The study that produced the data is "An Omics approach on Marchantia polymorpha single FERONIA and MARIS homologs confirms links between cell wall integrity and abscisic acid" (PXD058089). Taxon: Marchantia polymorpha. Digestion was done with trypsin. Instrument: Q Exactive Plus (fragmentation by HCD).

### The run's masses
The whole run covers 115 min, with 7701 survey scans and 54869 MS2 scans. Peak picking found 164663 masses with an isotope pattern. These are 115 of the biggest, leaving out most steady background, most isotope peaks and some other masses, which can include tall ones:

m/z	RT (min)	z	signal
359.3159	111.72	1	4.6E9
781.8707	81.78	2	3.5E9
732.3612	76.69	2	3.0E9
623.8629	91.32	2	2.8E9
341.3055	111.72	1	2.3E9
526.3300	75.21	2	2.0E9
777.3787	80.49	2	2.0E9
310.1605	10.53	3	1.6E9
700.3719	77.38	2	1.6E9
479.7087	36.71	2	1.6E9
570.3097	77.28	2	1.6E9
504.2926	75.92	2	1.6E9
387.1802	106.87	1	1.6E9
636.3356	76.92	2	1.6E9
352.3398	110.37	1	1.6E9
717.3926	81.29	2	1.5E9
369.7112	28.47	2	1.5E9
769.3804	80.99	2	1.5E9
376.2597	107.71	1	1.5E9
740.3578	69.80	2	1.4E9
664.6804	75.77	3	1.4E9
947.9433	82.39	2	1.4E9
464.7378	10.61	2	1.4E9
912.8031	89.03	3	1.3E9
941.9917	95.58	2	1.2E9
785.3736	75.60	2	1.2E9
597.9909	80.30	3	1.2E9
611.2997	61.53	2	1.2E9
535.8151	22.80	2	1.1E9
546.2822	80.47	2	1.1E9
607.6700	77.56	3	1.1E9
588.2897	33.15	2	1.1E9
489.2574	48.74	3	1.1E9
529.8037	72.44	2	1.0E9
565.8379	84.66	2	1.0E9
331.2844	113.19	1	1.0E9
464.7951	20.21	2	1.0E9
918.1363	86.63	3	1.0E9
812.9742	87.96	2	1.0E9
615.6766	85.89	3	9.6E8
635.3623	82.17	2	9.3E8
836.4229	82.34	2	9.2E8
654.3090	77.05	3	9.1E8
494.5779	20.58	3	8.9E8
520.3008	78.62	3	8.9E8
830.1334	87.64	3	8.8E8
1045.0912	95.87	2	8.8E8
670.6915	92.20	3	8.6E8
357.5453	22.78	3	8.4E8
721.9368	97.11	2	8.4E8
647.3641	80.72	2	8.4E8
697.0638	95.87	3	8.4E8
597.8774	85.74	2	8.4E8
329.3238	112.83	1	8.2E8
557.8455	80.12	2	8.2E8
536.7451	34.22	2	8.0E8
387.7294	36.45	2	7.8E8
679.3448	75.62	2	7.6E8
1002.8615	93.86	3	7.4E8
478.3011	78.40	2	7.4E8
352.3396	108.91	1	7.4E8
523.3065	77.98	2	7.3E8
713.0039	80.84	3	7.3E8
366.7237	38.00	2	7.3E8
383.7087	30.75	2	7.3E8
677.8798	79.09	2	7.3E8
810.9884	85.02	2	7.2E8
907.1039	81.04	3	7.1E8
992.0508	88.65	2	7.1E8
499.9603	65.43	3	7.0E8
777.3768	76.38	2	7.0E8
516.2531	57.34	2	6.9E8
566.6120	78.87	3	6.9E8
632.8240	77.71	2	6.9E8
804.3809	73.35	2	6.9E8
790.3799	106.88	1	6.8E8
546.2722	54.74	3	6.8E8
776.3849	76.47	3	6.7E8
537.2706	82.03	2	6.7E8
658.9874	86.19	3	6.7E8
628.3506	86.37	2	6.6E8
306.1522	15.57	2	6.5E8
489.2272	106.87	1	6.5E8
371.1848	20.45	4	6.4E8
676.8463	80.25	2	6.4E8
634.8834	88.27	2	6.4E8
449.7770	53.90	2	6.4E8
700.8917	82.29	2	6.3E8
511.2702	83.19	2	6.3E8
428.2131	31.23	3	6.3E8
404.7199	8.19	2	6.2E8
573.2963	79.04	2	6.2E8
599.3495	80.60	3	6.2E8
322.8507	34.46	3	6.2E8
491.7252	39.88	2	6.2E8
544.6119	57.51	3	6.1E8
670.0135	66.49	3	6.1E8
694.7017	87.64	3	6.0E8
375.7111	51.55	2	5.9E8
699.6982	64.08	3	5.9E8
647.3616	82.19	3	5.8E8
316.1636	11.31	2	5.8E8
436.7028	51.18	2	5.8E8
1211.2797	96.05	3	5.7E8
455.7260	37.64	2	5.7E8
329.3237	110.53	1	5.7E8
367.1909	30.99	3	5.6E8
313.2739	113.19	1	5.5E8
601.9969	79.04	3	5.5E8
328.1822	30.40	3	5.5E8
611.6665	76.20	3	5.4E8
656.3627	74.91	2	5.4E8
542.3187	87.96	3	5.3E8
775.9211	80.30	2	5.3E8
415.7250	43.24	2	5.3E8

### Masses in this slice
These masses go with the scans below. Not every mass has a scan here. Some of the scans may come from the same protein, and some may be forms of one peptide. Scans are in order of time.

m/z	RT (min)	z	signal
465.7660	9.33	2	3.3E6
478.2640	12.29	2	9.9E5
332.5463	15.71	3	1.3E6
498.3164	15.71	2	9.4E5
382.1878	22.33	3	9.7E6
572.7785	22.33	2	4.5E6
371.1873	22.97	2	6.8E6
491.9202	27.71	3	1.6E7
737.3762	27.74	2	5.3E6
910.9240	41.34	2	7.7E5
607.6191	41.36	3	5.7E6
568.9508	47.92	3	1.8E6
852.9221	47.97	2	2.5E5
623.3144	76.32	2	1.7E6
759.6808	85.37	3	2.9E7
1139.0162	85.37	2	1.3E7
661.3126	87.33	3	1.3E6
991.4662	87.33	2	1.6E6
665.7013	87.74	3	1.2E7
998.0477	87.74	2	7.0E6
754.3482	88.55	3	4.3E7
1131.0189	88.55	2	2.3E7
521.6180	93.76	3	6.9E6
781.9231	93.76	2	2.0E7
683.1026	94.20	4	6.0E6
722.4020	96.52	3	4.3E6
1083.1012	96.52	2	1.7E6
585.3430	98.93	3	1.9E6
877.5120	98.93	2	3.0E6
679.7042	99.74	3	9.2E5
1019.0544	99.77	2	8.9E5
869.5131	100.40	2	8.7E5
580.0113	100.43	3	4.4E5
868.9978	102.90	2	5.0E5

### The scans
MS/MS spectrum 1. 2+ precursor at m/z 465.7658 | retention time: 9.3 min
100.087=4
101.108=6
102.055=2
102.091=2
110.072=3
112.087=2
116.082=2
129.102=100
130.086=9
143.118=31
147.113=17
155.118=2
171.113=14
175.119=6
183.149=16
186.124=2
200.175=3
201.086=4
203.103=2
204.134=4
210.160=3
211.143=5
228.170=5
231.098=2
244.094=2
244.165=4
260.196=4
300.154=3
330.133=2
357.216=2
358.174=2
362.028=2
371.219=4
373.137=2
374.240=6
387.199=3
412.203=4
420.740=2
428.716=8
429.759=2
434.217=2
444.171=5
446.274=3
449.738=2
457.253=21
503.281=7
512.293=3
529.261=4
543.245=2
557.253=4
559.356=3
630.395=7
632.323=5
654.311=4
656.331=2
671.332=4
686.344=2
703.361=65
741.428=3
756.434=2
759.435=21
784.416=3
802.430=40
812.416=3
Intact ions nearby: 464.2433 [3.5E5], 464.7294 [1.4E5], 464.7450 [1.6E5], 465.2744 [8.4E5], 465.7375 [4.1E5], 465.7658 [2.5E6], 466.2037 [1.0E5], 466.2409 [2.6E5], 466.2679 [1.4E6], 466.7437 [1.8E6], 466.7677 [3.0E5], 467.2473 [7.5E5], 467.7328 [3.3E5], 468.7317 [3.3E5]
Top hit: KVAEENLK, high
Interpreted peaks: y1-H2O at 129.102, y6 at 703.361, y7 at 802.430, int. VA-CO at 143.118, parent-NH3++ at 457.253, y1 at 147.113, int. VA at 171.113, y1-NH3 at 130.086, y4 at 503.281, y3 at 374.240, a1 at 101.108, y5 at 632.323, b2 at 228.170, int. AEEN at 444.171, b2-NH3 at 211.143, y2 at 260.196, int. AE at 201.086, b6 at 671.332, b6-NH3 at 654.311, a2 at 200.175, int. VAE at 300.154, b2-H2O at 210.160, b7 at 784.416, imm. E at 102.055, y3-NH3 at 357.216, int. EN at 244.094, int. EEN at 373.137

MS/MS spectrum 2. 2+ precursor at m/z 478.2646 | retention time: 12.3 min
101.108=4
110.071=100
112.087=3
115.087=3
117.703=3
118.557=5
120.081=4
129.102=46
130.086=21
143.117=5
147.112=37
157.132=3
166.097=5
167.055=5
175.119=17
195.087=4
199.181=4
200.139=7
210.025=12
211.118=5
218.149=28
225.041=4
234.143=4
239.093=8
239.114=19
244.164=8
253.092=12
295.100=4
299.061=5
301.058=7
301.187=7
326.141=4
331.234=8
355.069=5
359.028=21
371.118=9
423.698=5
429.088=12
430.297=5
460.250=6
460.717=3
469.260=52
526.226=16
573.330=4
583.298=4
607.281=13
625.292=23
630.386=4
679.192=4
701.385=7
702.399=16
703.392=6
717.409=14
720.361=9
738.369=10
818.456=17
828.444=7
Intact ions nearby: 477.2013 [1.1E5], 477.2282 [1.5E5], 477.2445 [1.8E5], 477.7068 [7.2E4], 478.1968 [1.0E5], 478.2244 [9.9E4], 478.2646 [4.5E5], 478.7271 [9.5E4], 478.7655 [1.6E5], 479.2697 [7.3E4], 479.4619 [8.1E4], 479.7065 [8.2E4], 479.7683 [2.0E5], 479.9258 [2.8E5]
Top hit: HTSAQ[Deamidated]VIAK, high
Interpreted peaks: imm. H at 110.071, parent-H2O++ at 469.260, y1-H2O at 129.102, y1 at 147.112, y2 at 218.149, b6 at 625.292, y1-NH3 at 130.086, b2 at 239.114, y8 at 818.456, b5 at 526.226, y7 at 717.409, b6-H2O at 607.281, b7 at 738.369, b7-H2O at 720.361, y3 at 331.234, y2-H2O at 200.139, y4 at 430.297, a2 at 211.118, y6 at 630.386, imm. K at 101.108, b3 at 326.141

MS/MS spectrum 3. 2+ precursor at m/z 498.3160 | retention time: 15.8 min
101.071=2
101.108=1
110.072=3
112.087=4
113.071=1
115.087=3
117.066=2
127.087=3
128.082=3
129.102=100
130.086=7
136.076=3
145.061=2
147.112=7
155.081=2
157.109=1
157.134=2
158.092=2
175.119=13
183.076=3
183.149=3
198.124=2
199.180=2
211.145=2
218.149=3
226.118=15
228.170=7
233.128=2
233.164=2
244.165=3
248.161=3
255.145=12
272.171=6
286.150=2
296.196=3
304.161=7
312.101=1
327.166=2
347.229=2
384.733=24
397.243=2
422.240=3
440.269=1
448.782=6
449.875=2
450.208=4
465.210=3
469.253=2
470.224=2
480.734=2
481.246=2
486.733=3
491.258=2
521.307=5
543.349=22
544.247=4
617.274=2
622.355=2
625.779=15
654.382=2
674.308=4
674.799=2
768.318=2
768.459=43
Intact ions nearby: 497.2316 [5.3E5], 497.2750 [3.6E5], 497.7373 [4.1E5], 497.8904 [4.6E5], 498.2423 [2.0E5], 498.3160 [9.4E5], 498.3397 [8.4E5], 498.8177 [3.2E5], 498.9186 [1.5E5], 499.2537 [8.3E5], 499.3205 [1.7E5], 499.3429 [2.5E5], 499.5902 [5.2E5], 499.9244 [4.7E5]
Top hit: VKPQPVVTK, fairly high
Interpreted peaks: y1-H2O at 129.102, y7 at 768.459, y7++ at 384.733, y5 at 543.349, b2 at 228.170, y1-NH3 at 130.086, y1 at 147.112, y8++ at 448.782, int. PQPVV at 521.307, int. PQPV at 422.240, y2 at 248.161, int. PVV at 296.196, int. PVVT at 397.243, int. PQPVVT at 622.355, y3 at 347.229, y6-NH3 at 654.382, imm. Q at 101.071, b2-NH3 at 211.145, y8-NH3++ at 440.269, imm. K at 101.108

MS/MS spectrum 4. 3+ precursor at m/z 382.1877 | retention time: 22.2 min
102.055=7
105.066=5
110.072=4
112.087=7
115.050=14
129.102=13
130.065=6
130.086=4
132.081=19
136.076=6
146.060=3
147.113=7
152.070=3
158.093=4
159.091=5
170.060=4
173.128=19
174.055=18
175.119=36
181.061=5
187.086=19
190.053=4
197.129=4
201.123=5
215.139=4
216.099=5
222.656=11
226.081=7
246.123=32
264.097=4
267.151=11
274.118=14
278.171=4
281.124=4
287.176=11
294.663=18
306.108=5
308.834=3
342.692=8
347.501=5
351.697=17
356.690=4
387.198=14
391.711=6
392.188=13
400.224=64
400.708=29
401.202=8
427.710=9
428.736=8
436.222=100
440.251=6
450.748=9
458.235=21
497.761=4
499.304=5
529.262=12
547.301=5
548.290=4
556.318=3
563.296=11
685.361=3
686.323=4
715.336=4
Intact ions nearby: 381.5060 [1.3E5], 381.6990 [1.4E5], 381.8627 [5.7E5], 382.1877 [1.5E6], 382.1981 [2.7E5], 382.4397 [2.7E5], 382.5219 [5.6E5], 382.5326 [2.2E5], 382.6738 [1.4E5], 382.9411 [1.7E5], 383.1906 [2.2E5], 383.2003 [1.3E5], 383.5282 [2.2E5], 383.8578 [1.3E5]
Top hit: SWAPDRQER, high
Interpreted peaks: y7++ at 436.222, y1 at 175.119, a2 at 246.123, y6++ at 400.708, y4++ at 294.663, b2 at 274.118, y6-NH3++ at 392.188, y8++ at 529.262, y7-NH3++ at 427.710, imm. E at 102.055, imm. R-NH3 at 112.087, imm. W at 159.091, y5-NH3 at 686.323, y1-NH3 at 158.093

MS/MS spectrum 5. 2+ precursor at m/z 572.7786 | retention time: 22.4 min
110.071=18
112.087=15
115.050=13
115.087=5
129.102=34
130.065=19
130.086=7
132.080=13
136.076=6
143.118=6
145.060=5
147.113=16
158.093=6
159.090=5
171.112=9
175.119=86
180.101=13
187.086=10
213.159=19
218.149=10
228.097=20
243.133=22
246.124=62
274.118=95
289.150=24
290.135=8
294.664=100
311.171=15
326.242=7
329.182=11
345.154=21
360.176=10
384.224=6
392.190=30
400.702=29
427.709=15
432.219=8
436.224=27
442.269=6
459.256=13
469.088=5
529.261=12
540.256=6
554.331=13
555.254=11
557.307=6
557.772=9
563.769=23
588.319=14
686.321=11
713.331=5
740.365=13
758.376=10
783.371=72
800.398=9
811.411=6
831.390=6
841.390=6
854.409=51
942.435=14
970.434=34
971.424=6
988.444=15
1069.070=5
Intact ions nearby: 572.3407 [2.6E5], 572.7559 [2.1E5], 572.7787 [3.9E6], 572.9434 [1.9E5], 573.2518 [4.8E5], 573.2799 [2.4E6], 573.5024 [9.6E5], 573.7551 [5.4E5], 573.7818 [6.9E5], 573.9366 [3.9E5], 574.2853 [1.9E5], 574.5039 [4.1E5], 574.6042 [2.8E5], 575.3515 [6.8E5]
Same neutral mass as scan 4, at another charge and at about the same time. Recurring here: that scan's b2, y1, y4++, y6++, y7++ and y8++.
Top hit: SWAPDRQER, high
Interpreted peaks: y4++ at 294.664, b2 at 274.118, y1 at 175.119, y6-NH3 at 783.371, a2 at 246.124, y7-NH3 at 854.409, b8 at 970.434, y6-NH3++ at 392.190, y6++ at 400.702, y7++ at 436.224, parent-H2O++ at 563.769, b3 at 345.154, imm. R-NH3 at 112.087, y7-NH3++ at 427.709, a8 at 942.435, y4 at 588.319, y8++ at 529.261, y5-NH3 at 686.321, y6 at 800.398, y3 at 432.219, y1-NH3 at 158.093, b7 at 841.390, b6 at 713.331, imm. W at 159.090

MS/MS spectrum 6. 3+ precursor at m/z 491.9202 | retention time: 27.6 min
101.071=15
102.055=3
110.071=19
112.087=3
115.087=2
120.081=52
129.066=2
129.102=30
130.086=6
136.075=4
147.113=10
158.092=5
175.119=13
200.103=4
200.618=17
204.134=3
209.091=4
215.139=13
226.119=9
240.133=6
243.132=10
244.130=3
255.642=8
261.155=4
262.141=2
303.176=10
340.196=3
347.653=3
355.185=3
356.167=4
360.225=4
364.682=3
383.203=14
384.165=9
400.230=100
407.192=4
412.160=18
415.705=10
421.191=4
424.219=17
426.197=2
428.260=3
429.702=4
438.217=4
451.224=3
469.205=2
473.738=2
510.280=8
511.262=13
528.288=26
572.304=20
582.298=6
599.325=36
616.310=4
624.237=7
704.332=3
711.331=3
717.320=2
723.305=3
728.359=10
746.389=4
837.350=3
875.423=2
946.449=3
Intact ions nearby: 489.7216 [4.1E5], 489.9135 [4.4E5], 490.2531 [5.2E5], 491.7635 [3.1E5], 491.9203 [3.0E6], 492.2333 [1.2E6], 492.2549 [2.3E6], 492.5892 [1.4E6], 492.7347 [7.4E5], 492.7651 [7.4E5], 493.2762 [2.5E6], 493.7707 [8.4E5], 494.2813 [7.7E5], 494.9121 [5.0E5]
Top hit: IEKENNFAQPGAR, high
Interpreted peaks: y4 at 400.230, imm. F at 120.081, y6 at 599.325, y5 at 528.288, y4++ at 200.618, imm. Q at 101.071, y4-NH3 at 383.203, a2 at 215.139, y1 at 175.119, y5-NH3 at 511.262, y3 at 303.176, b2 at 243.132, b6 at 728.359, int. QP at 226.119, y6-NH3 at 582.298, y1-NH3 at 158.092, y11++ at 616.310, b6-NH3++ at 356.167, int. AQ at 200.103, y7 at 746.389, b7++ at 438.217, b7-NH3++ at 429.702, imm. E at 102.055, b6-NH3 at 711.331, imm. R-NH3 at 112.087, b6++ at 364.682, b8++ at 473.738, int. GA at 129.066, b7 at 875.423

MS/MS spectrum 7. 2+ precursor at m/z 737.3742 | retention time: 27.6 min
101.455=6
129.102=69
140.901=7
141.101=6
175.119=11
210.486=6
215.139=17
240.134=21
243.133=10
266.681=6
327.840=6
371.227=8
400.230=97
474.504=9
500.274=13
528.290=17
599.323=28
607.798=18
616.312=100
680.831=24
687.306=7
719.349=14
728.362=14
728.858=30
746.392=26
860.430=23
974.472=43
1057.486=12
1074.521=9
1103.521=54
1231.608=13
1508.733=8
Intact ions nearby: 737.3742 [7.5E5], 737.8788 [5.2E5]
Same neutral mass as scan 6, in a different charge state and at about the same time. The peaks in common include that scan's b2, b6, y1, y4, y5, y6, y7 and y11++.
Top hit: IEKENNFAQPGAR, high
Interpreted peaks: y11++ at 616.312, y4 at 400.230, y10 at 1103.521, y9 at 974.472, parent-NH3++ at 728.858, y6 at 599.323, y7 at 746.392, y12++ at 680.831, y8 at 860.430, y11-NH3++ at 607.798, a2 at 215.139, y5 at 528.290, b6 at 728.362, b4 at 500.274, y11 at 1231.608, b9-NH3 at 1057.486, y1 at 175.119, b2 at 243.133, b9 at 1074.521, b3 at 371.227

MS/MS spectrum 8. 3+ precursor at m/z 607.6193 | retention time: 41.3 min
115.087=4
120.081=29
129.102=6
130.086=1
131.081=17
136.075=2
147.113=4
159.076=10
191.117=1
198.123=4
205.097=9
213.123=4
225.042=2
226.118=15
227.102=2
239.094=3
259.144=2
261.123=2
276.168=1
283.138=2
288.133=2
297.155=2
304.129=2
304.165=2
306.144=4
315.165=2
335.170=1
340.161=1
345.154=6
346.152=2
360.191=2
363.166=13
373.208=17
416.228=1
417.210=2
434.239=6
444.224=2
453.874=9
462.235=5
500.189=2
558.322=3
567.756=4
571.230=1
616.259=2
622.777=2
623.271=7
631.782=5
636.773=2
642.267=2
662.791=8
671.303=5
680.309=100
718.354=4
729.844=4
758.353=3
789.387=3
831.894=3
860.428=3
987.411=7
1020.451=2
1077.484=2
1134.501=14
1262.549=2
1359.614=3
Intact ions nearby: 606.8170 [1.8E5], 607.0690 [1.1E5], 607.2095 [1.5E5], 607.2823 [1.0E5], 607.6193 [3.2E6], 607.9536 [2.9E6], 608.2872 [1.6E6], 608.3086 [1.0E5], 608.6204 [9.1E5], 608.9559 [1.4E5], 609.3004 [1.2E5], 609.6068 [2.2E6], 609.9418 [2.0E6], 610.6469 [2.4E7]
Top hit: SAFGVPQGGC[Carbamidomethyl]AAC[Carbamidomethyl]GKPEK, high
Interpreted peaks: y13++ at 680.309, imm. F at 120.081, a2 at 131.081, y3 at 373.208, int. PQ at 226.118, y11 at 1134.501, b4 at 363.166, b2 at 159.076, int. FG at 205.097, y12-NH3++ at 623.271, y1-H2O at 129.102, b4-H2O at 345.154, a5 at 434.239, y13-H2O++ at 671.303, y12++ at 631.782, b5 at 462.235, y11++ at 567.756, y14++ at 729.844, y6 at 718.354, int. PQ-CO at 198.123, y1 at 147.113, b3 at 306.144, y7 at 789.387, y15++ at 758.353, y16++ at 831.894, y8 at 860.428, y5 at 558.322, y13 at 1359.614, y12-H2O++ at 622.777, int. C[Carbamidomethyl]GK at 346.152, b3-H2O at 288.133, int. PQG at 283.138, int. FGV at 304.165, y10 at 1077.484, int. PQGGC[Carbamidomethyl] at 500.189, b5-H2O at 444.224, int. PE at 227.102, y12 at 1262.549, y9 at 1020.451, int. PQGG at 340.161, int. PQGGC[Carbamidomethyl]A at 571.230, a4 at 335.170, y1-NH3 at 130.086

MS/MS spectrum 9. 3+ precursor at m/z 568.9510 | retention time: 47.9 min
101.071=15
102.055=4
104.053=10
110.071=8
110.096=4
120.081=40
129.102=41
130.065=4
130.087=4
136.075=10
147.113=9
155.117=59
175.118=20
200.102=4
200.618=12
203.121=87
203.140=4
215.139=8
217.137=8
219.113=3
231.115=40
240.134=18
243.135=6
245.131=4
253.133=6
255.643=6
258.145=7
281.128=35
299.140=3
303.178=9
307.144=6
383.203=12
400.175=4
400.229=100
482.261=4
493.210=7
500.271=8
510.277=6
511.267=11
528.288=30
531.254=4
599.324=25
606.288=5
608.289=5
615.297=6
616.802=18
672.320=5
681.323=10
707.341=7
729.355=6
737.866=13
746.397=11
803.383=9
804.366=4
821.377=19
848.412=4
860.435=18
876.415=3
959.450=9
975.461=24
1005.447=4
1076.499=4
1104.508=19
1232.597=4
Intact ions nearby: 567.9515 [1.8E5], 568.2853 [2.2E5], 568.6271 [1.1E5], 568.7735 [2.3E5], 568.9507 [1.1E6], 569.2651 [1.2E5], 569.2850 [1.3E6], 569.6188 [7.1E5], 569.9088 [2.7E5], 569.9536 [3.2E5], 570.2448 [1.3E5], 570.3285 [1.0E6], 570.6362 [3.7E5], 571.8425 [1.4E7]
Against scan 6, this peptide measures about 231.09 Da heavier. Recurring here: scan 6's y1, y3, y4, y4++, y5, y6 and y7. Moved by the same mass: that scan's b6 to 959.450 (b8 here).
Top hit: VMIEKEN[Deamidated]NFAQPGAR, fairly high
Interpreted peaks: y4 at 400.229, a2 at 203.121, b2 at 231.115, imm. F at 120.081, y5 at 528.288, y6 at 599.324, y9 at 975.461, y1 at 175.118, y10 at 1104.508, y8 at 860.435, int. EK-H2O at 240.134, y11++ at 616.802, imm. Q at 101.071, y13++ at 737.866, y4-NH3 at 383.203, y4++ at 200.618, y7 at 746.397, imm. M at 104.053, y12++ at 681.323, b8 at 959.450, y3 at 303.178, y14++ at 803.383, int. MI-CO at 217.137, int. IE-CO at 215.139, int. IEKE at 500.271, int. EK at 258.145, int. IE at 243.135, y11-NH3++ at 608.289, y12-H2O++ at 672.320, y11 at 1232.597, imm. E at 102.055, int. MI at 245.131, int. AQ at 200.102, int. FA at 219.113

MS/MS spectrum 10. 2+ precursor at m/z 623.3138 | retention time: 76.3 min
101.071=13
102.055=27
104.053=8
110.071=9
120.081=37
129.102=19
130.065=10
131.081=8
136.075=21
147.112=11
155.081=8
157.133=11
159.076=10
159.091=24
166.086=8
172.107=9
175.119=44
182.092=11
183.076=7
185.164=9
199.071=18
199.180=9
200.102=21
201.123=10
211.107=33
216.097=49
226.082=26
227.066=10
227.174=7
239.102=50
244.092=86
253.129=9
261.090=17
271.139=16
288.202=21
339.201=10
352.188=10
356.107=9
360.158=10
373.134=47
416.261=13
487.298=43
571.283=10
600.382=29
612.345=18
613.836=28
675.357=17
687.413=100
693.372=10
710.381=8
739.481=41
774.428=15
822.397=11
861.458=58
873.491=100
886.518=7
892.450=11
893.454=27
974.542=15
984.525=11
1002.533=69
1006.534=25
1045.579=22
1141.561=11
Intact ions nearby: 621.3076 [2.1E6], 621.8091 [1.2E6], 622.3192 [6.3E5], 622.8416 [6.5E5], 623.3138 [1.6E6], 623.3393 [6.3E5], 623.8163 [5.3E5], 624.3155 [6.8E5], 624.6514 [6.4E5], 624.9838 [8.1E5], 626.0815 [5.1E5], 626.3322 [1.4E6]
Top hit: NEEWSLAQLR, high
Interpreted peaks: y6 at 687.413, y7 at 873.491, b2 at 244.092, y8 at 1002.533, a2 at 216.097, b3 at 373.134, y1 at 175.119, y4 at 487.298, y5 at 600.382, imm. E at 102.055, b2-H2O at 226.082, imm. W at 159.091, y2 at 288.202, int. AQ at 200.102, imm. Q at 101.071, y3 at 416.261, y8-H2O at 984.525, b2-NH3 at 227.066, int. SL at 201.123, b3-NH3 at 356.107, int. AQ-CO at 172.107

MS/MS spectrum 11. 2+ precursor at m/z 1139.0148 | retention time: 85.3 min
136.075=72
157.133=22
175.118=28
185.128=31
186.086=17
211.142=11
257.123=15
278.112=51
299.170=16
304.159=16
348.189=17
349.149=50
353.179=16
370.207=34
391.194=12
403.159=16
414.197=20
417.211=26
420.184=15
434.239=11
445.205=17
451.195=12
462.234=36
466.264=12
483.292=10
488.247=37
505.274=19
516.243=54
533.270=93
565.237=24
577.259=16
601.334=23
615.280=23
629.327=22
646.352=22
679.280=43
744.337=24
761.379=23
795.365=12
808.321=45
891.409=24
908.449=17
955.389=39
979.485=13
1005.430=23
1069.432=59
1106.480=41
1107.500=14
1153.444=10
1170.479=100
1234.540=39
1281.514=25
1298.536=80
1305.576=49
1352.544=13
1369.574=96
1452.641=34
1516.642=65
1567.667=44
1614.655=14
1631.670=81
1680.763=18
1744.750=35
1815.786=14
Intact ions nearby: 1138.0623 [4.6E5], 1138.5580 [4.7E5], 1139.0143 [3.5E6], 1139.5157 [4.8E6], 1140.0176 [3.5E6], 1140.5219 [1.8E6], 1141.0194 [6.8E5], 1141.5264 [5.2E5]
Top hit: ALYNALDFAQTNFENNM[Oxidation]ER, high
Interpreted peaks: y9 at 1170.479, y11 at 1369.574, b5 at 533.270, y13 at 1631.670, y10 at 1298.536, imm. Y at 136.075, y12 at 1516.642, y8 at 1069.432, b5-NH3 at 516.243, int. YN at 278.112, int. YNA at 349.149, y11-CH4SO at 1305.576, y6 at 808.321, y13-CH4SO at 1567.667, y5 at 679.280, y9-CH4SO at 1106.480, y7 at 955.389, y10-CH4SO at 1234.540, b4 at 462.234, y14 at 1744.750, y12-CH4SO at 1452.641, b2 at 185.128, y1 at 175.118, y10-NH3 at 1281.514, y4 at 565.237, y5-CH4SO at 615.280, b7 at 761.379, y8-CH4SO at 1005.430, a2 at 157.133, b6 at 646.352, b6-NH3 at 629.327, int. NALD at 414.197, a5 at 505.274, y14-CH4SO at 1680.763, b8 at 908.449, b4-NH3 at 445.205, int. NA at 186.086, b3 at 348.189, int. NAL at 299.170, y2 at 304.159, y13-NH3 at 1614.655, y15 at 1815.786, b9 at 979.485, y11-NH3 at 1352.544, y3 at 451.195, int. LYN at 391.194, a4 at 434.239, y9-NH3 at 1153.444

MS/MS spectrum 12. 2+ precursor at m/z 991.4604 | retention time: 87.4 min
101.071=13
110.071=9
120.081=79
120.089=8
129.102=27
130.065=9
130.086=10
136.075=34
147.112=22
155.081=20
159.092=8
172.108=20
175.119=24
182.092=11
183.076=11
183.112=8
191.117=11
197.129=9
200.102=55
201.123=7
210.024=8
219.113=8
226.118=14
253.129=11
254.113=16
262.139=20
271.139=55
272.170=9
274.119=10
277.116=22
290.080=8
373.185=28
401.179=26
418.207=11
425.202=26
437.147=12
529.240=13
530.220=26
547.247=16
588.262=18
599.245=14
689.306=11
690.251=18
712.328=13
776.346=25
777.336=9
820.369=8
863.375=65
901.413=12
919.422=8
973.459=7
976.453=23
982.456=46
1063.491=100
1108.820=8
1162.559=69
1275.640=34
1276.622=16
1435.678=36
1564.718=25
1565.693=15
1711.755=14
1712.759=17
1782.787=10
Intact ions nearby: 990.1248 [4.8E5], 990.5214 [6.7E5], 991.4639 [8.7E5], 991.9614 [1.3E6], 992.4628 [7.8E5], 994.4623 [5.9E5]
Top hit: QAAFEC[Carbamidomethyl]LVSISSTYYDK, high
Interpreted peaks: y9 at 1063.491, imm. F at 120.081, y10 at 1162.559, y7 at 863.375, b2 at 200.102, b3 at 271.139, parent-H2O++ at 982.456, y12 at 1435.678, y11 at 1275.640, imm. Y at 136.075, y1-H2O at 129.102, b5-NH3 at 530.220, b4-NH3 at 401.179, y3 at 425.202, y13 at 1564.718, y6 at 776.346, y8 at 976.453, int. FE at 277.116, y1 at 147.112, a2 at 172.108, y2 at 262.139, y4 at 588.262, b6-NH3 at 690.251, y14 isotope at 1712.759, b5 at 547.247, b3-NH3 at 254.113, y14 at 1711.755, a1 at 101.071, b5-H2O at 529.240, int. FEC[Carbamidomethyl] at 437.147, b8-H2O at 901.413, b2-H2O at 182.092, y5 at 689.306, b4 at 418.207, b3-H2O at 253.129, b2-NH3 at 183.076, int. AF-CO at 191.117, int. C[Carbamidomethyl]L at 274.119, y1-NH3 at 130.086, int. SI-H2O at 183.112, b7 at 820.369, int. AF at 219.113, b8 at 919.422, int. EC[Carbamidomethyl] at 290.080, int. SI at 201.123

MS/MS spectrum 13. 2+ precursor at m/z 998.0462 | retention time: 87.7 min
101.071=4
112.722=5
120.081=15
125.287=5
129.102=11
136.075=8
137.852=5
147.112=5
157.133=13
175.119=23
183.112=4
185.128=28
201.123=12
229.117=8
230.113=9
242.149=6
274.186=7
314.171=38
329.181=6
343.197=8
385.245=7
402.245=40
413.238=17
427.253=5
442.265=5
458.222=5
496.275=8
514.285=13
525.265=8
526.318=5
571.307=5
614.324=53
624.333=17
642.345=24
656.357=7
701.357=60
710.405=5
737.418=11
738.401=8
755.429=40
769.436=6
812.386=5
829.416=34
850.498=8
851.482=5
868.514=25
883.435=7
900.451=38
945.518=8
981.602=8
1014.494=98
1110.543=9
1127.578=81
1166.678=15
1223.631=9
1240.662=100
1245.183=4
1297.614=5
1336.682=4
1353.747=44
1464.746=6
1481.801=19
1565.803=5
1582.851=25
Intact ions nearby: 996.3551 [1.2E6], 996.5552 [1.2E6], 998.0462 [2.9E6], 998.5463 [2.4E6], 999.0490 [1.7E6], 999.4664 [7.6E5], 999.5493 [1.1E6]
Top hit: ALEVTQILLNAQSPDGAVR, high
Interpreted peaks: y12 at 1240.662, y10 at 1014.494, y11 at 1127.578, y7 at 701.357, y6 at 614.324, y13 at 1353.747, b7 at 755.429, y4 at 402.245, b3 at 314.171, y9 at 900.451, y8 at 829.416, b2 at 185.128, y15 at 1582.851, b8 at 868.514, b6 at 642.345, y1 at 175.119, y14 at 1481.801, b4 at 413.238, b6-H2O at 624.333, b11 at 1166.678, a2 at 157.133, b5 at 514.285, int. VT at 201.123, b7-H2O at 737.418, y12-NH3 at 1223.631, int. TQ at 230.113, y11-NH3 at 1110.543, int. TQI at 343.197, b5-H2O at 496.275, int. EV at 229.117, b7-NH3 at 738.401, b9 at 981.602, b8-H2O at 850.498, y2 at 274.186, a4 at 385.245, int. QI at 242.149, int. VTQ at 329.181, y8-NH3 at 812.386, int. VTQI at 442.265, b8-NH3 at 851.482, int. EVTQ at 458.222, int. VT-H2O at 183.112, imm. Q at 101.071

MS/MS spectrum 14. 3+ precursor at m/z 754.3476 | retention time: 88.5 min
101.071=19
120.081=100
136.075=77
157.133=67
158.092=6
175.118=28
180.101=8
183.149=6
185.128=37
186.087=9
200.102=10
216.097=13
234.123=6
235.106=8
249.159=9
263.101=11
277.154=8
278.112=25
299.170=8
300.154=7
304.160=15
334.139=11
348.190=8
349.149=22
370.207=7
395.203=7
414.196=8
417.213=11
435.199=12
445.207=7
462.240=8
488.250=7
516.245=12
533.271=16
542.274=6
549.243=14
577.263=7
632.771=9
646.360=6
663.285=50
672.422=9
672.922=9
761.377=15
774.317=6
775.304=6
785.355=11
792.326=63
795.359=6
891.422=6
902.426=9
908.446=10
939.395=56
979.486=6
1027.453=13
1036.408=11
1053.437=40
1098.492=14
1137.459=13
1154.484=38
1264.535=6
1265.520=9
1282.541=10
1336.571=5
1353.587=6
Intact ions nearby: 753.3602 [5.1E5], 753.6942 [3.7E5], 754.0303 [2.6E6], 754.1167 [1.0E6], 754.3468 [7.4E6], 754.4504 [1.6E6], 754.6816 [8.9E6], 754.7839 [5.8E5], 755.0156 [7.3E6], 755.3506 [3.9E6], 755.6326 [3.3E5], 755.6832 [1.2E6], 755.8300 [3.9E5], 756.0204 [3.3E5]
Relative to scan 11, this peptide measures about 15.99 Da lighter. The peaks in common include that scan's b2, b3, b5, b7, b8, b9, y1 and y2. Shifted by that mass: that scan's y3 to 435.199, y4 to 549.243, y5 to 663.285, y6 to 792.326, y7 to 939.395.
Top hit: ALYNALDFAQTNFENNMER, high
Interpreted peaks: imm. F at 120.081, imm. Y at 136.075, a2 at 157.133, y6 at 792.326, y7 at 939.395, y5 at 663.285, y8 at 1053.437, y9 at 1154.484, b2 at 185.128, y1 at 175.118, int. YN at 278.112, int. YNA at 349.149, imm. Q at 101.071, b5 at 533.271, b7 at 761.377, y2 at 304.160, y4 at 549.243, y9-NH3 at 1137.459, int. TN at 216.097, y3 at 435.199, b5-NH3 at 516.245, y8-NH3 at 1036.408, int. DFA at 334.139, int. DF at 263.101, y10 at 1282.541, b8 at 908.446, int. AQ at 200.102, int. NA at 186.087, y10-NH3 at 1265.520, int. LY-CO at 249.159, y10-H2O++ at 632.771, int. LY at 277.154, b3 at 348.190, int. NALD at 414.196, int. DF-CO at 235.106, int. NAL at 299.170, int. ALD at 300.154, b4-NH3 at 445.207, b8-NH3 at 891.422, y6-H2O at 774.317, y11 at 1353.587, b9 at 979.486, y6-NH3 at 775.304, y10-H2O at 1264.535, y1-NH3 at 158.092

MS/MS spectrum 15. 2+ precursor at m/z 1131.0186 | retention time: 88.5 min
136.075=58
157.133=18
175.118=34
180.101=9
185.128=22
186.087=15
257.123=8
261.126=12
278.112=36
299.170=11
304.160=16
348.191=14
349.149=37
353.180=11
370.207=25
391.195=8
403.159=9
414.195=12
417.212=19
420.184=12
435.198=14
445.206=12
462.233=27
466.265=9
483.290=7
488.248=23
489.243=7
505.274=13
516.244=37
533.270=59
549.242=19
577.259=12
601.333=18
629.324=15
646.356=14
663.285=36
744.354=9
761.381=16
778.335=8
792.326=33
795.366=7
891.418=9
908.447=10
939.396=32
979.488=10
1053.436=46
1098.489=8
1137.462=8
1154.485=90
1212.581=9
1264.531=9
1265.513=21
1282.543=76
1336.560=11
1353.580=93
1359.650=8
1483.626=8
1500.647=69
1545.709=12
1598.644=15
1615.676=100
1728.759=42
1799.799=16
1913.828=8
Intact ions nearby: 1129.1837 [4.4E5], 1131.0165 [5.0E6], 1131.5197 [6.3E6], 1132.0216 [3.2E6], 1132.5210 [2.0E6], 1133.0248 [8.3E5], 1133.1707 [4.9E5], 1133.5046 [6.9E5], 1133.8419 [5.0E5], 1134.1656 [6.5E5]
The same neutral mass as scan 14, at another charge and at about the same time. Shared peaks include that scan's y4, y5, y6, y7, y8, y9, y10 and y11.
Top hit: ALYNALDFAQTNFENNMER, high
Interpreted peaks: y13 at 1615.676, y11 at 1353.580, y9 at 1154.485, y10 at 1282.543, y12 at 1500.647, b5 at 533.270, imm. Y at 136.075, y8 at 1053.436, y14 at 1728.759, int. YNA at 349.149, b5-NH3 at 516.244, int. YN at 278.112, y5 at 663.285, y1 at 175.118, y6 at 792.326, y7 at 939.396, b4 at 462.233, b2 at 185.128, y10-NH3 at 1265.513, y4 at 549.242, a2 at 157.133, y2 at 304.160, b7 at 761.381, y15 at 1799.799, y13-NH3 at 1598.644, b6-NH3 at 629.324, int. NA at 186.087, y3 at 435.198, b3 at 348.191, b6 at 646.356, a5 at 505.274, int. NALD at 414.195, b4-NH3 at 445.206, y11-NH3 at 1336.560, int. NAL at 299.170, b9 at 979.488, b8 at 908.447, b7-NH3 at 744.354, y10-H2O at 1264.531, b8-NH3 at 891.418, y9-NH3 at 1137.462, y16 at 1913.828, y12-NH3 at 1483.626, int. LYN at 391.195

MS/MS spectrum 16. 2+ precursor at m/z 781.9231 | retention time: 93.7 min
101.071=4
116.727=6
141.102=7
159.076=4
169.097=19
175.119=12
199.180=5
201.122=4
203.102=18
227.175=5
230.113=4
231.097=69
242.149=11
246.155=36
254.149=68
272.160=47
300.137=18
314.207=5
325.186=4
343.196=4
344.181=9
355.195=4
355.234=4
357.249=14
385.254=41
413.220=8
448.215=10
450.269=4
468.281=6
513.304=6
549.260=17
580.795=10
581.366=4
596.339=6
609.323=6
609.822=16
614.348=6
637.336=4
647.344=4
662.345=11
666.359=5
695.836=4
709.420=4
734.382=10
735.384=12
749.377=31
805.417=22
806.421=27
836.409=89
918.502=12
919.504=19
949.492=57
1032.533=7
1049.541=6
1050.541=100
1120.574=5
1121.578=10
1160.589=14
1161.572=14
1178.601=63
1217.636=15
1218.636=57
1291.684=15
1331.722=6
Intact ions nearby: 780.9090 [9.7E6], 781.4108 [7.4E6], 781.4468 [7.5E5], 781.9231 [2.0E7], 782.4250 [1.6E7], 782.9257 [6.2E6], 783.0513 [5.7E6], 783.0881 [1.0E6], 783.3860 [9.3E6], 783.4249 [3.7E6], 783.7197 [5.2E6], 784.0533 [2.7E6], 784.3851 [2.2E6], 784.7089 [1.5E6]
Top hit: ASLLQTLSSLTSDAR, high
Interpreted peaks: y10 at 1050.541, y8 at 836.409, b3-H2O at 254.149, y11 at 1178.601, y9 at 949.492, b3 at 272.160, y2 at 246.155, y7 at 749.377, y5 at 549.260, y12 at 1291.684, y11-H2O at 1160.589, y11-NH3 at 1161.572, y1 at 175.119, y6 at 662.345, int. LQ at 242.149, y4 at 448.215, y11-H2O++ at 580.795, y10-H2O at 1032.533, b6-H2O at 596.339, b5 at 513.304, b6 at 614.348, int. LL-CO at 199.180, int. SLL at 314.207, int. LL at 227.175, int. LLQ at 355.234, y12-H2O++ at 637.336, int. LQT at 343.196, b7-H2O at 709.420, imm. Q at 101.071, b2 at 159.076, int. SL at 201.122, int. LQT-H2O at 325.186, int. QT at 230.113

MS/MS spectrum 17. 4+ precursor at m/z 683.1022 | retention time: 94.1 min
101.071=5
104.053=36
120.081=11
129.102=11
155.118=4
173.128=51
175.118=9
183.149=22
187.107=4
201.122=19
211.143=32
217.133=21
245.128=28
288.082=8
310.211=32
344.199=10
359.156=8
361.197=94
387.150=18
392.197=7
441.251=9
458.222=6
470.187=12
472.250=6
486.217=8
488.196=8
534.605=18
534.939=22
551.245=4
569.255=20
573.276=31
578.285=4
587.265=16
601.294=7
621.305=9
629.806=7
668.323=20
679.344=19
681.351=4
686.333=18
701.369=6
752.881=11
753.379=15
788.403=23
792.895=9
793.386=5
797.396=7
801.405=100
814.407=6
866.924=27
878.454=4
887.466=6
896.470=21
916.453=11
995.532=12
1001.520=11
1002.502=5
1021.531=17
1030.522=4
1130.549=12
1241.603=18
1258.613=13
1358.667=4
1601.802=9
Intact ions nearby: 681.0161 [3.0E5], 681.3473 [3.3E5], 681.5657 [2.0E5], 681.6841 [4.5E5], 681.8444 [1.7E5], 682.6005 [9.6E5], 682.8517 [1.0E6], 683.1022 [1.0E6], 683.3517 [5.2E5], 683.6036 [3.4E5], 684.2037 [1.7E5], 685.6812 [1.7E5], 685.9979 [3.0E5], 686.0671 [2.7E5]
Top hit: TVGDDVVPLVMPFVQENVSKPDWR selected as M+2, high
Interpreted peaks: y13++ at 801.405, y2 at 361.197, a2 at 173.128, imm. M at 104.053, int. PL at 211.143, int. VPL at 310.211, y4 at 573.276, int. PF at 245.128, y14++ at 866.924, y6 at 788.403, y13+++ isotope at 534.939, int. PL-CO at 183.149, int. PF-CO at 217.133, b9 at 896.470, b7-H2O at 668.323, b6-H2O at 569.255, y11++ at 679.344, b2 at 201.122, b7 at 686.333, y13+++ at 534.605, int. VGDD at 387.150, y17++ at 1021.531, b6 at 587.265, y12++ isotope at 753.379, y10 at 1258.613, b5-H2O at 470.187, y9 at 1130.549, b10 at 995.532, y12++ at 752.881, y15++ at 916.453, imm. F at 120.081, y8 at 1001.520, int. LVM at 344.199, int. PLVM at 441.251, y13 at 1601.802, y1 at 175.118, y13-NH3++ at 792.895, int. GDD at 288.082, b5 at 488.196, int. PFVQE at 601.294, y10++ at 629.806, y5 at 701.369, y7 at 887.466, int. PFVQ at 472.250, imm. Q at 101.071, b9-H2O at 878.454, y14+++ at 578.285, y17+++ at 681.351, int. VS at 187.107

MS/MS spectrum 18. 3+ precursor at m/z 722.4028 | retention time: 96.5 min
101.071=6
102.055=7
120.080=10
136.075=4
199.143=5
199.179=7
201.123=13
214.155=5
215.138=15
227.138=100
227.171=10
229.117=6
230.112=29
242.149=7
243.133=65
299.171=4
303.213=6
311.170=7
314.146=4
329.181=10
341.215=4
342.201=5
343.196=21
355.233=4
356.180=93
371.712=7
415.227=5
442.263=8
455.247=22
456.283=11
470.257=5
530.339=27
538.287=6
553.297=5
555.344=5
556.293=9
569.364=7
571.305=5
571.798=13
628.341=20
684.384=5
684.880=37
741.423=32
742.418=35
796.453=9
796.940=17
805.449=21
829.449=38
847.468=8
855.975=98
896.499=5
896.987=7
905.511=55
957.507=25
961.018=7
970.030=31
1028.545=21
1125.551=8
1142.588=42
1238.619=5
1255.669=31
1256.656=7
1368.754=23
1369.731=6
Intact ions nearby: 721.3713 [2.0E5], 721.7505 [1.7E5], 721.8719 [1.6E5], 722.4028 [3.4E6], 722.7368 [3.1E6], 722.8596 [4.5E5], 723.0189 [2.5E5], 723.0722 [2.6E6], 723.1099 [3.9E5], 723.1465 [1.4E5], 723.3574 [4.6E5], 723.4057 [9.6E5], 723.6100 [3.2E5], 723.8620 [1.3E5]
Top hit: [Acetyl]-ALEVTQILLNAQSPDGAVRK, high
Interpreted peaks: b2 at 227.138, y16++ at 855.975, b3 at 356.180, int. LE at 243.133, y17++ at 905.511, y11 at 1142.588, y8 at 829.449, y13++ at 684.880, y7 at 742.418, y14++ at 741.423, y18++ at 970.030, y12 at 1255.669, int. TQ at 230.112, y5 at 530.339, y9 at 957.507, y13 at 1368.754, b4 at 455.247, y10 at 1028.545, y15++ at 805.449, int. TQI at 343.196, y12++ at 628.341, y15-NH3++ at 796.940, int. LE-CO at 215.138, y11++ at 571.798, int. VT at 201.123, int. TQIL at 456.283, int. VTQ at 329.181, b5 at 556.293, y15-H2O++ at 796.453, y16-NH3++ at 847.468, int. VTQI at 442.263, y11-NH3 at 1125.551, int. VTQ-H2O at 311.170, y18-H2O++ at 961.018, int. QI at 242.149, imm. E at 102.055, y7++ at 371.712, b5-H2O at 538.287, y2 at 303.213, imm. Q at 101.071, int. EV at 229.117, y9-H2O++ at 470.257, a2 at 199.143, int. LEV at 342.201, y17-H2O++ at 896.499, int. QI-CO at 214.155, y8++ at 415.227, int. LLN at 341.215, int. LNA at 299.171, int. QIL at 355.233, int. NAQ at 314.146

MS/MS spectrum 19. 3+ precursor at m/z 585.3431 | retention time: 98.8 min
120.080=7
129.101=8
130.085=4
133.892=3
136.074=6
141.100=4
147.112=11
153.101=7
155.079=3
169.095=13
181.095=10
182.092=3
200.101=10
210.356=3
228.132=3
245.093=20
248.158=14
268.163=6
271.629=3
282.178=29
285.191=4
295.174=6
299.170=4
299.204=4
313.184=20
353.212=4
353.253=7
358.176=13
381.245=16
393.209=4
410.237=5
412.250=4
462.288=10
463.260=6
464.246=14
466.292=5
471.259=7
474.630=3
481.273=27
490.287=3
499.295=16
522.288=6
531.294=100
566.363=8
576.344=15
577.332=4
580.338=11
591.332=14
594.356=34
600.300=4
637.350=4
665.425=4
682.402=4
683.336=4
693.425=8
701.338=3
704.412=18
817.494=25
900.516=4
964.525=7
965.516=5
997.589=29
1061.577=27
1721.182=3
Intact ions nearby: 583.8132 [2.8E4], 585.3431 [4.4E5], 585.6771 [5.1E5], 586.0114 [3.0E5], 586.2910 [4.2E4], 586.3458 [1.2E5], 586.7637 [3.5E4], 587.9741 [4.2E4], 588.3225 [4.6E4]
Top hit: QALPALVPM[Oxidation]LLETLTK, high
Interpreted peaks: y9++ at 531.294, b6 at 594.356, int. ALP at 282.178, y9-CH4SO at 997.589, y9 at 1061.577, b5 at 481.273, y7 at 817.494, int. PM[Oxidation] at 245.093, b3 at 313.184, y6 at 704.412, y9-CH4SO++ at 499.295, int. PALV at 381.245, b6-H2O at 576.344, b5-NH3 at 464.246, y2 at 248.158, y5 at 591.332, int. PM[Oxidation]L at 358.176, int. PA at 169.095, y1 at 147.112, y4 at 462.288, b2 at 200.101, a6 at 566.363, y1-H2O at 129.101, b7 at 693.425, y8 at 964.525, int. PM[Oxidation]LL at 471.259, y9-H2O++ at 522.288, b3-H2O at 295.174, b5-H2O at 463.260, b4 at 410.237, a7 at 665.425, b4-NH3 at 393.209, int. PA-CO at 141.100, a3 at 285.191, b6-NH3 at 577.332, int. ALPA at 353.212, int. PM[Oxidation]LLE at 600.300, y1-NH3 at 130.085, b2-H2O at 182.092

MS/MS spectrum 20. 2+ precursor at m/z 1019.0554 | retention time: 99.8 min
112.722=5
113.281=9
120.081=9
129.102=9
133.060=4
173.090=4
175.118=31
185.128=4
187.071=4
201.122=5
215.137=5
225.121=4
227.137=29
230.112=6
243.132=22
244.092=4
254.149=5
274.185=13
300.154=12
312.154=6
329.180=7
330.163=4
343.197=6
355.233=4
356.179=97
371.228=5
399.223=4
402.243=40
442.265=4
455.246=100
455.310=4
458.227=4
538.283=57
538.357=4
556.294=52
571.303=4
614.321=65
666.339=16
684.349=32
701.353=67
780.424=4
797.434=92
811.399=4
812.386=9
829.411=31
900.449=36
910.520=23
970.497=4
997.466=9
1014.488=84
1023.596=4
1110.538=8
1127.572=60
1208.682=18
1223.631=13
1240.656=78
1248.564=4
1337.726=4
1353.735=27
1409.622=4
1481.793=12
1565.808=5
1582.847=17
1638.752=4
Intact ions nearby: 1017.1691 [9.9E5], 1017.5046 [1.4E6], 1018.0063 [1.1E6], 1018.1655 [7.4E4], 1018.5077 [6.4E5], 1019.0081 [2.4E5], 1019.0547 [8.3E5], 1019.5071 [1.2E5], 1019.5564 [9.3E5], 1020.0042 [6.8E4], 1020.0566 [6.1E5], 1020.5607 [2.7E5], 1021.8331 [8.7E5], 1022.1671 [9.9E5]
Against scan 13, this peptide measures about 42.02 Da heavier. Shared peaks include scan 13's y8, y9, y10, y11, y12, y13, y14 and y15. Shifted by that mass: that scan's b4 to 455.246, b5 to 556.294, b6 to 684.349, b7 to 797.434, b8 to 910.520.
Top hit: [Acetyl]-ALEVTQILLNAQSPDGAVR, high
Interpreted peaks: b4 at 455.246, b3 at 356.179, b7 at 797.434, y10 at 1014.488, y12 at 1240.656, y7 at 701.353, y6 at 614.321, y11 at 1127.572, b5-H2O at 538.283, b5 at 556.294, y4 at 402.243, y9 at 900.449, b6 at 684.349, y8 at 829.411, y1 at 175.118, b2 at 227.137, y13 at 1353.735, b8 at 910.520, int. LE at 243.132, b11 at 1208.682, y15 at 1582.847, b6-H2O at 666.339, y2 at 274.185, y12-NH3 at 1223.631, y14 at 1481.793, y10-NH3 at 997.466, y8-NH3 at 812.386, y11-NH3 at 1110.538, int. VTQ at 329.180, int. TQI at 343.197, int. TQ at 230.112, int. EVT-H2O at 312.154, int. LE-CO at 215.137, y15-NH3 at 1565.808, int. VT at 201.122, int. LE-H2O at 225.121, int. VTQI at 442.265, int. DGA at 244.092, b9 at 1023.596, int. QIL at 355.233, int. EVT at 330.163, y8-H2O at 811.399

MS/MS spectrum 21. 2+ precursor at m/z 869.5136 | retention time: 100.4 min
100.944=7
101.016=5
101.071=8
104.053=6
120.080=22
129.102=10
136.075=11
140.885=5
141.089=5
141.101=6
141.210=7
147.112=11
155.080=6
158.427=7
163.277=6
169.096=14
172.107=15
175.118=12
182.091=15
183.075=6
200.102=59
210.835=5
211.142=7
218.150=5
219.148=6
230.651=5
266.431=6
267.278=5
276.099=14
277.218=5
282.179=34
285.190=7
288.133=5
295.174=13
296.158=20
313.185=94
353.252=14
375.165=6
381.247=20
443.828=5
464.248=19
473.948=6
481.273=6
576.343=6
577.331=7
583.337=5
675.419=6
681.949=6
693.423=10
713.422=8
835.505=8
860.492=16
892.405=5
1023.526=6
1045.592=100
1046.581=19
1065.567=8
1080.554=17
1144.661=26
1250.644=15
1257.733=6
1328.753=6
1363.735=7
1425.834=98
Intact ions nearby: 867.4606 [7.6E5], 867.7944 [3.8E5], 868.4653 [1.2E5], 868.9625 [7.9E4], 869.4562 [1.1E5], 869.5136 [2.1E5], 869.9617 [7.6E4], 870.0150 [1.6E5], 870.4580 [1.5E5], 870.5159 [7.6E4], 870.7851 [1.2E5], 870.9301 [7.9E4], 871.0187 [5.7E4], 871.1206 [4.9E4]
Compared with scan 19, this peptide measures about 15.99 Da lighter. Shared peaks include that scan's b2, b3, b5, b7 and y1. Moved by the same mass: scan 19's y9 to 1045.592.
Top hit: QALPALVPMLLETLTK, fairly high
Interpreted peaks: y9 at 1045.592, y13 at 1425.834, b3 at 313.185, b2 at 200.102, int. ALP at 282.179, y10 at 1144.661, b3-NH3 at 296.158, int. PALV at 381.247, b5-NH3 at 464.248, a2 at 172.107, b2-H2O at 182.091, int. PA at 169.096, b3-H2O at 295.174, y1 at 147.112, b7 at 693.423, y1-H2O at 129.102, a1 at 101.071, y13++ at 713.422, a3 at 285.190, int. LP at 211.142, b6-NH3 at 577.331, imm. M at 104.053, y11 at 1257.733, b7-H2O at 675.419, b5 at 481.273, int. PA-CO at 141.101, b2-NH3 at 183.075, b6-H2O at 576.343

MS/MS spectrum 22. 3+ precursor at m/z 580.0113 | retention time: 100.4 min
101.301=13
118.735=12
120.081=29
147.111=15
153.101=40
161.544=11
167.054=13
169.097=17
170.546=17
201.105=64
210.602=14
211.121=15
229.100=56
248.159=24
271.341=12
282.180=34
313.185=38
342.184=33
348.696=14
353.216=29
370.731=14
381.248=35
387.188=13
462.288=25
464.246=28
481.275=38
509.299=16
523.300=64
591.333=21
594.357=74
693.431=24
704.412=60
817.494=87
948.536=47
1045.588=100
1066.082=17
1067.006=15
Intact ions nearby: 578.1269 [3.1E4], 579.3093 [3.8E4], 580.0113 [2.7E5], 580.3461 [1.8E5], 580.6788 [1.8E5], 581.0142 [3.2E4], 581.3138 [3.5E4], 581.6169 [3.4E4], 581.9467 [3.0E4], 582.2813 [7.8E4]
Same neutral mass as scan 21, in a different charge state and at about the same time. The peaks in common include that scan's b3, b5, b7, y1 and y9.
Top hit: QALPALVPMLLETLTK, high
Interpreted peaks: y9 at 1045.588, y7 at 817.494, b6 at 594.357, int. PM-CO at 201.105, y9++ at 523.300, y6 at 704.412, int. PM at 229.100, y8 at 948.536, b5 at 481.275, b3 at 313.185, int. PALV at 381.248, int. ALP at 282.180, int. PML at 342.184, int. ALPA at 353.216, b5-NH3 at 464.246, y4 at 462.288, b7 at 693.431, y2 at 248.159, y5 at 591.333, int. PA at 169.097, y1 at 147.111

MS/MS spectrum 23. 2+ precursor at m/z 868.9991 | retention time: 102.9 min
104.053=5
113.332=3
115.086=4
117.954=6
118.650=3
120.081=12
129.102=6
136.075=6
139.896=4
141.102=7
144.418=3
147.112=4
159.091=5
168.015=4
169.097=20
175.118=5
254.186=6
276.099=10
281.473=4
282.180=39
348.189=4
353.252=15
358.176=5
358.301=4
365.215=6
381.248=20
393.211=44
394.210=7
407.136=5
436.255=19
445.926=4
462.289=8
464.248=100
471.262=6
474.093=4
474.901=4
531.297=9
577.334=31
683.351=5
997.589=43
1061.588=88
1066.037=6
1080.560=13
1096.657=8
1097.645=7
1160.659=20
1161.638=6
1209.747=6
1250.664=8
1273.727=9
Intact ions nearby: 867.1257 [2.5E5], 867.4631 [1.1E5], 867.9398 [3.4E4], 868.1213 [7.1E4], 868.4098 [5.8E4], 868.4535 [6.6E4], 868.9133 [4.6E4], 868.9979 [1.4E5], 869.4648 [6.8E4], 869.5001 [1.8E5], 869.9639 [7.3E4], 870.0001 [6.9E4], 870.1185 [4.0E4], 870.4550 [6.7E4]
Against scan 19, the neutral mass is about 17.02 Da lighter. Recurring here: scan 19's y1, y4, y9 and y9++. Shifted by that mass: that scan's b4 to 393.211, b5 to 464.248, b6 to 577.334.
Top hit: [Gln->pyro-Glu]-QALPALVPM[Oxidation]LLETLTK, fairly high
Interpreted peaks: b5 at 464.248, y9 at 1061.588, b4 at 393.211, y9-CH4SO at 997.589, int. ALP at 282.180, b6 at 577.334, y10 at 1160.659, int. PALV at 381.248, int. PA at 169.097, a5 at 436.255, y9++ at 531.297, y11 at 1273.727, y10-CH4SO at 1096.657, y4 at 462.289, int. PA-CO at 141.102, y1-H2O at 129.102, y11-CH4SO at 1209.747, int. PM[Oxidation]LL at 471.262, a4 at 365.215, int. PM[Oxidation]L at 358.176, imm. M at 104.053, y1 at 147.112

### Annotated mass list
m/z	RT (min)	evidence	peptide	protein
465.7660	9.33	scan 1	KVAEENLK	Importin N-terminal domain-containing protein (A0A176VSM4)
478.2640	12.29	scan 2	HTSAQ[Deamidated]VIAK	Importin N-terminal domain-containing protein (A0A176VSM4)
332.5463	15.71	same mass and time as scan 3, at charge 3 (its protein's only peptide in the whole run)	VKPQPVVTK	EVE domain-containing protein (A0AAF6BJ77) (rests on one peptide)
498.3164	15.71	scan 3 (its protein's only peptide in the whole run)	VKPQPVVTK	EVE domain-containing protein (A0AAF6BJ77) (rests on one peptide)
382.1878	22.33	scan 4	SWAPDRQER	Catalase (A0A176WER9)
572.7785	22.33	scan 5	SWAPDRQER	Catalase (A0A176WER9)
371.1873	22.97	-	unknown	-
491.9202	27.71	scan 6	IEKENNFAQPGAR	Catalase (A0A176WER9)
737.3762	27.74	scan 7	IEKENNFAQPGAR	Catalase (A0A176WER9)
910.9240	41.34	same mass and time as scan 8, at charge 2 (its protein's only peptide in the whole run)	SAFGVPQGGC[Carbamidomethyl]AAC[Carbamidomethyl]GKPEK	Uncharacterized protein (A0A176VPW9) (rests on one peptide)
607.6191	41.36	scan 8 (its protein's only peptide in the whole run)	SAFGVPQGGC[Carbamidomethyl]AAC[Carbamidomethyl]GKPEK	Uncharacterized protein (A0A176VPW9) (rests on one peptide)
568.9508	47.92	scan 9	VMIEKEN[Deamidated]NFAQPGAR	Catalase (A0A176WER9)
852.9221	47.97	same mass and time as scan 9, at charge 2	VMIEKEN[Deamidated]NFAQPGAR	Catalase (A0A176WER9)
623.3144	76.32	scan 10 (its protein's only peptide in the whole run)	NEEWSLAQLR	Amidohydrolase-related domain-containing protein (A0AAF6B6N8) (rests on one peptide)
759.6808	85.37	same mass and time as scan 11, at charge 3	ALYNALDFAQTNFENNM[Oxidation]ER	Importin N-terminal domain-containing protein (A0A176VSM4)
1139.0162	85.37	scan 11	ALYNALDFAQTNFENNM[Oxidation]ER	Importin N-terminal domain-containing protein (A0A176VSM4)
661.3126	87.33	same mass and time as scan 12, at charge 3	QAAFEC[Carbamidomethyl]LVSISSTYYDK	Importin N-terminal domain-containing protein (A0A176VSM4)
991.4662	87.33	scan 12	QAAFEC[Carbamidomethyl]LVSISSTYYDK	Importin N-terminal domain-containing protein (A0A176VSM4)
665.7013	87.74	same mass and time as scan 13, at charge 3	ALEVTQILLNAQSPDGAVR	Importin N-terminal domain-containing protein (A0A176VSM4)
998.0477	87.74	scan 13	ALEVTQILLNAQSPDGAVR	Importin N-terminal domain-containing protein (A0A176VSM4)
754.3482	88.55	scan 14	ALYNALDFAQTNFENNMER	Importin N-terminal domain-containing protein (A0A176VSM4)
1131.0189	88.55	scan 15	ALYNALDFAQTNFENNMER	Importin N-terminal domain-containing protein (A0A176VSM4)
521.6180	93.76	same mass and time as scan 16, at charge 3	ASLLQTLSSLTSDAR	Importin N-terminal domain-containing protein (A0A176VSM4)
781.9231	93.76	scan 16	ASLLQTLSSLTSDAR	Importin N-terminal domain-containing protein (A0A176VSM4)
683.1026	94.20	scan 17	TVGDDVVPLVMPFVQENVSKPDWR selected as M+2	Importin N-terminal domain-containing protein (A0A176VSM4)
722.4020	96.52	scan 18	[Acetyl]-ALEVTQILLNAQSPDGAVRK	Importin N-terminal domain-containing protein (A0A176VSM4)
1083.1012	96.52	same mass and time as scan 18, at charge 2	[Acetyl]-ALEVTQILLNAQSPDGAVRK	Importin N-terminal domain-containing protein (A0A176VSM4)
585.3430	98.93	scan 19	QALPALVPM[Oxidation]LLETLTK	Importin N-terminal domain-containing protein (A0A176VSM4)
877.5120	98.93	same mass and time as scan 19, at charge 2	QALPALVPM[Oxidation]LLETLTK	Importin N-terminal domain-containing protein (A0A176VSM4)
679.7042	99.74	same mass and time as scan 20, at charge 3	[Acetyl]-ALEVTQILLNAQSPDGAVR	Importin N-terminal domain-containing protein (A0A176VSM4)
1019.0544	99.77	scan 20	[Acetyl]-ALEVTQILLNAQSPDGAVR	Importin N-terminal domain-containing protein (A0A176VSM4)
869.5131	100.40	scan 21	QALPALVPMLLETLTK	Importin N-terminal domain-containing protein (A0A176VSM4)
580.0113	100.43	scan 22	QALPALVPMLLETLTK	Importin N-terminal domain-containing protein (A0A176VSM4)
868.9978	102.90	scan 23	[Gln->pyro-Glu]-QALPALVPM[Oxidation]LLETLTK	Importin N-terminal domain-containing protein (A0A176VSM4)

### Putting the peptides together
- Scans 1, 2, 11, 12, 13, 14, 15, 16, 17, 18, 19, 20, 21, 22 and 23: 9 peptides of Importin N-terminal domain-containing protein (AXG93_369s1380, A0A176VSM4). These scans cover residues 2-28, 95-118, 203-221, 241-257, 320-335 and 363-386 of its 874 residues.
- Scans 4, 5, 6, 7 and 9: 3 peptides of Catalase (AXG93_3415s1390, A0A176WER9). These scans cover residues 485-499 and 502-510 of its 557 residues.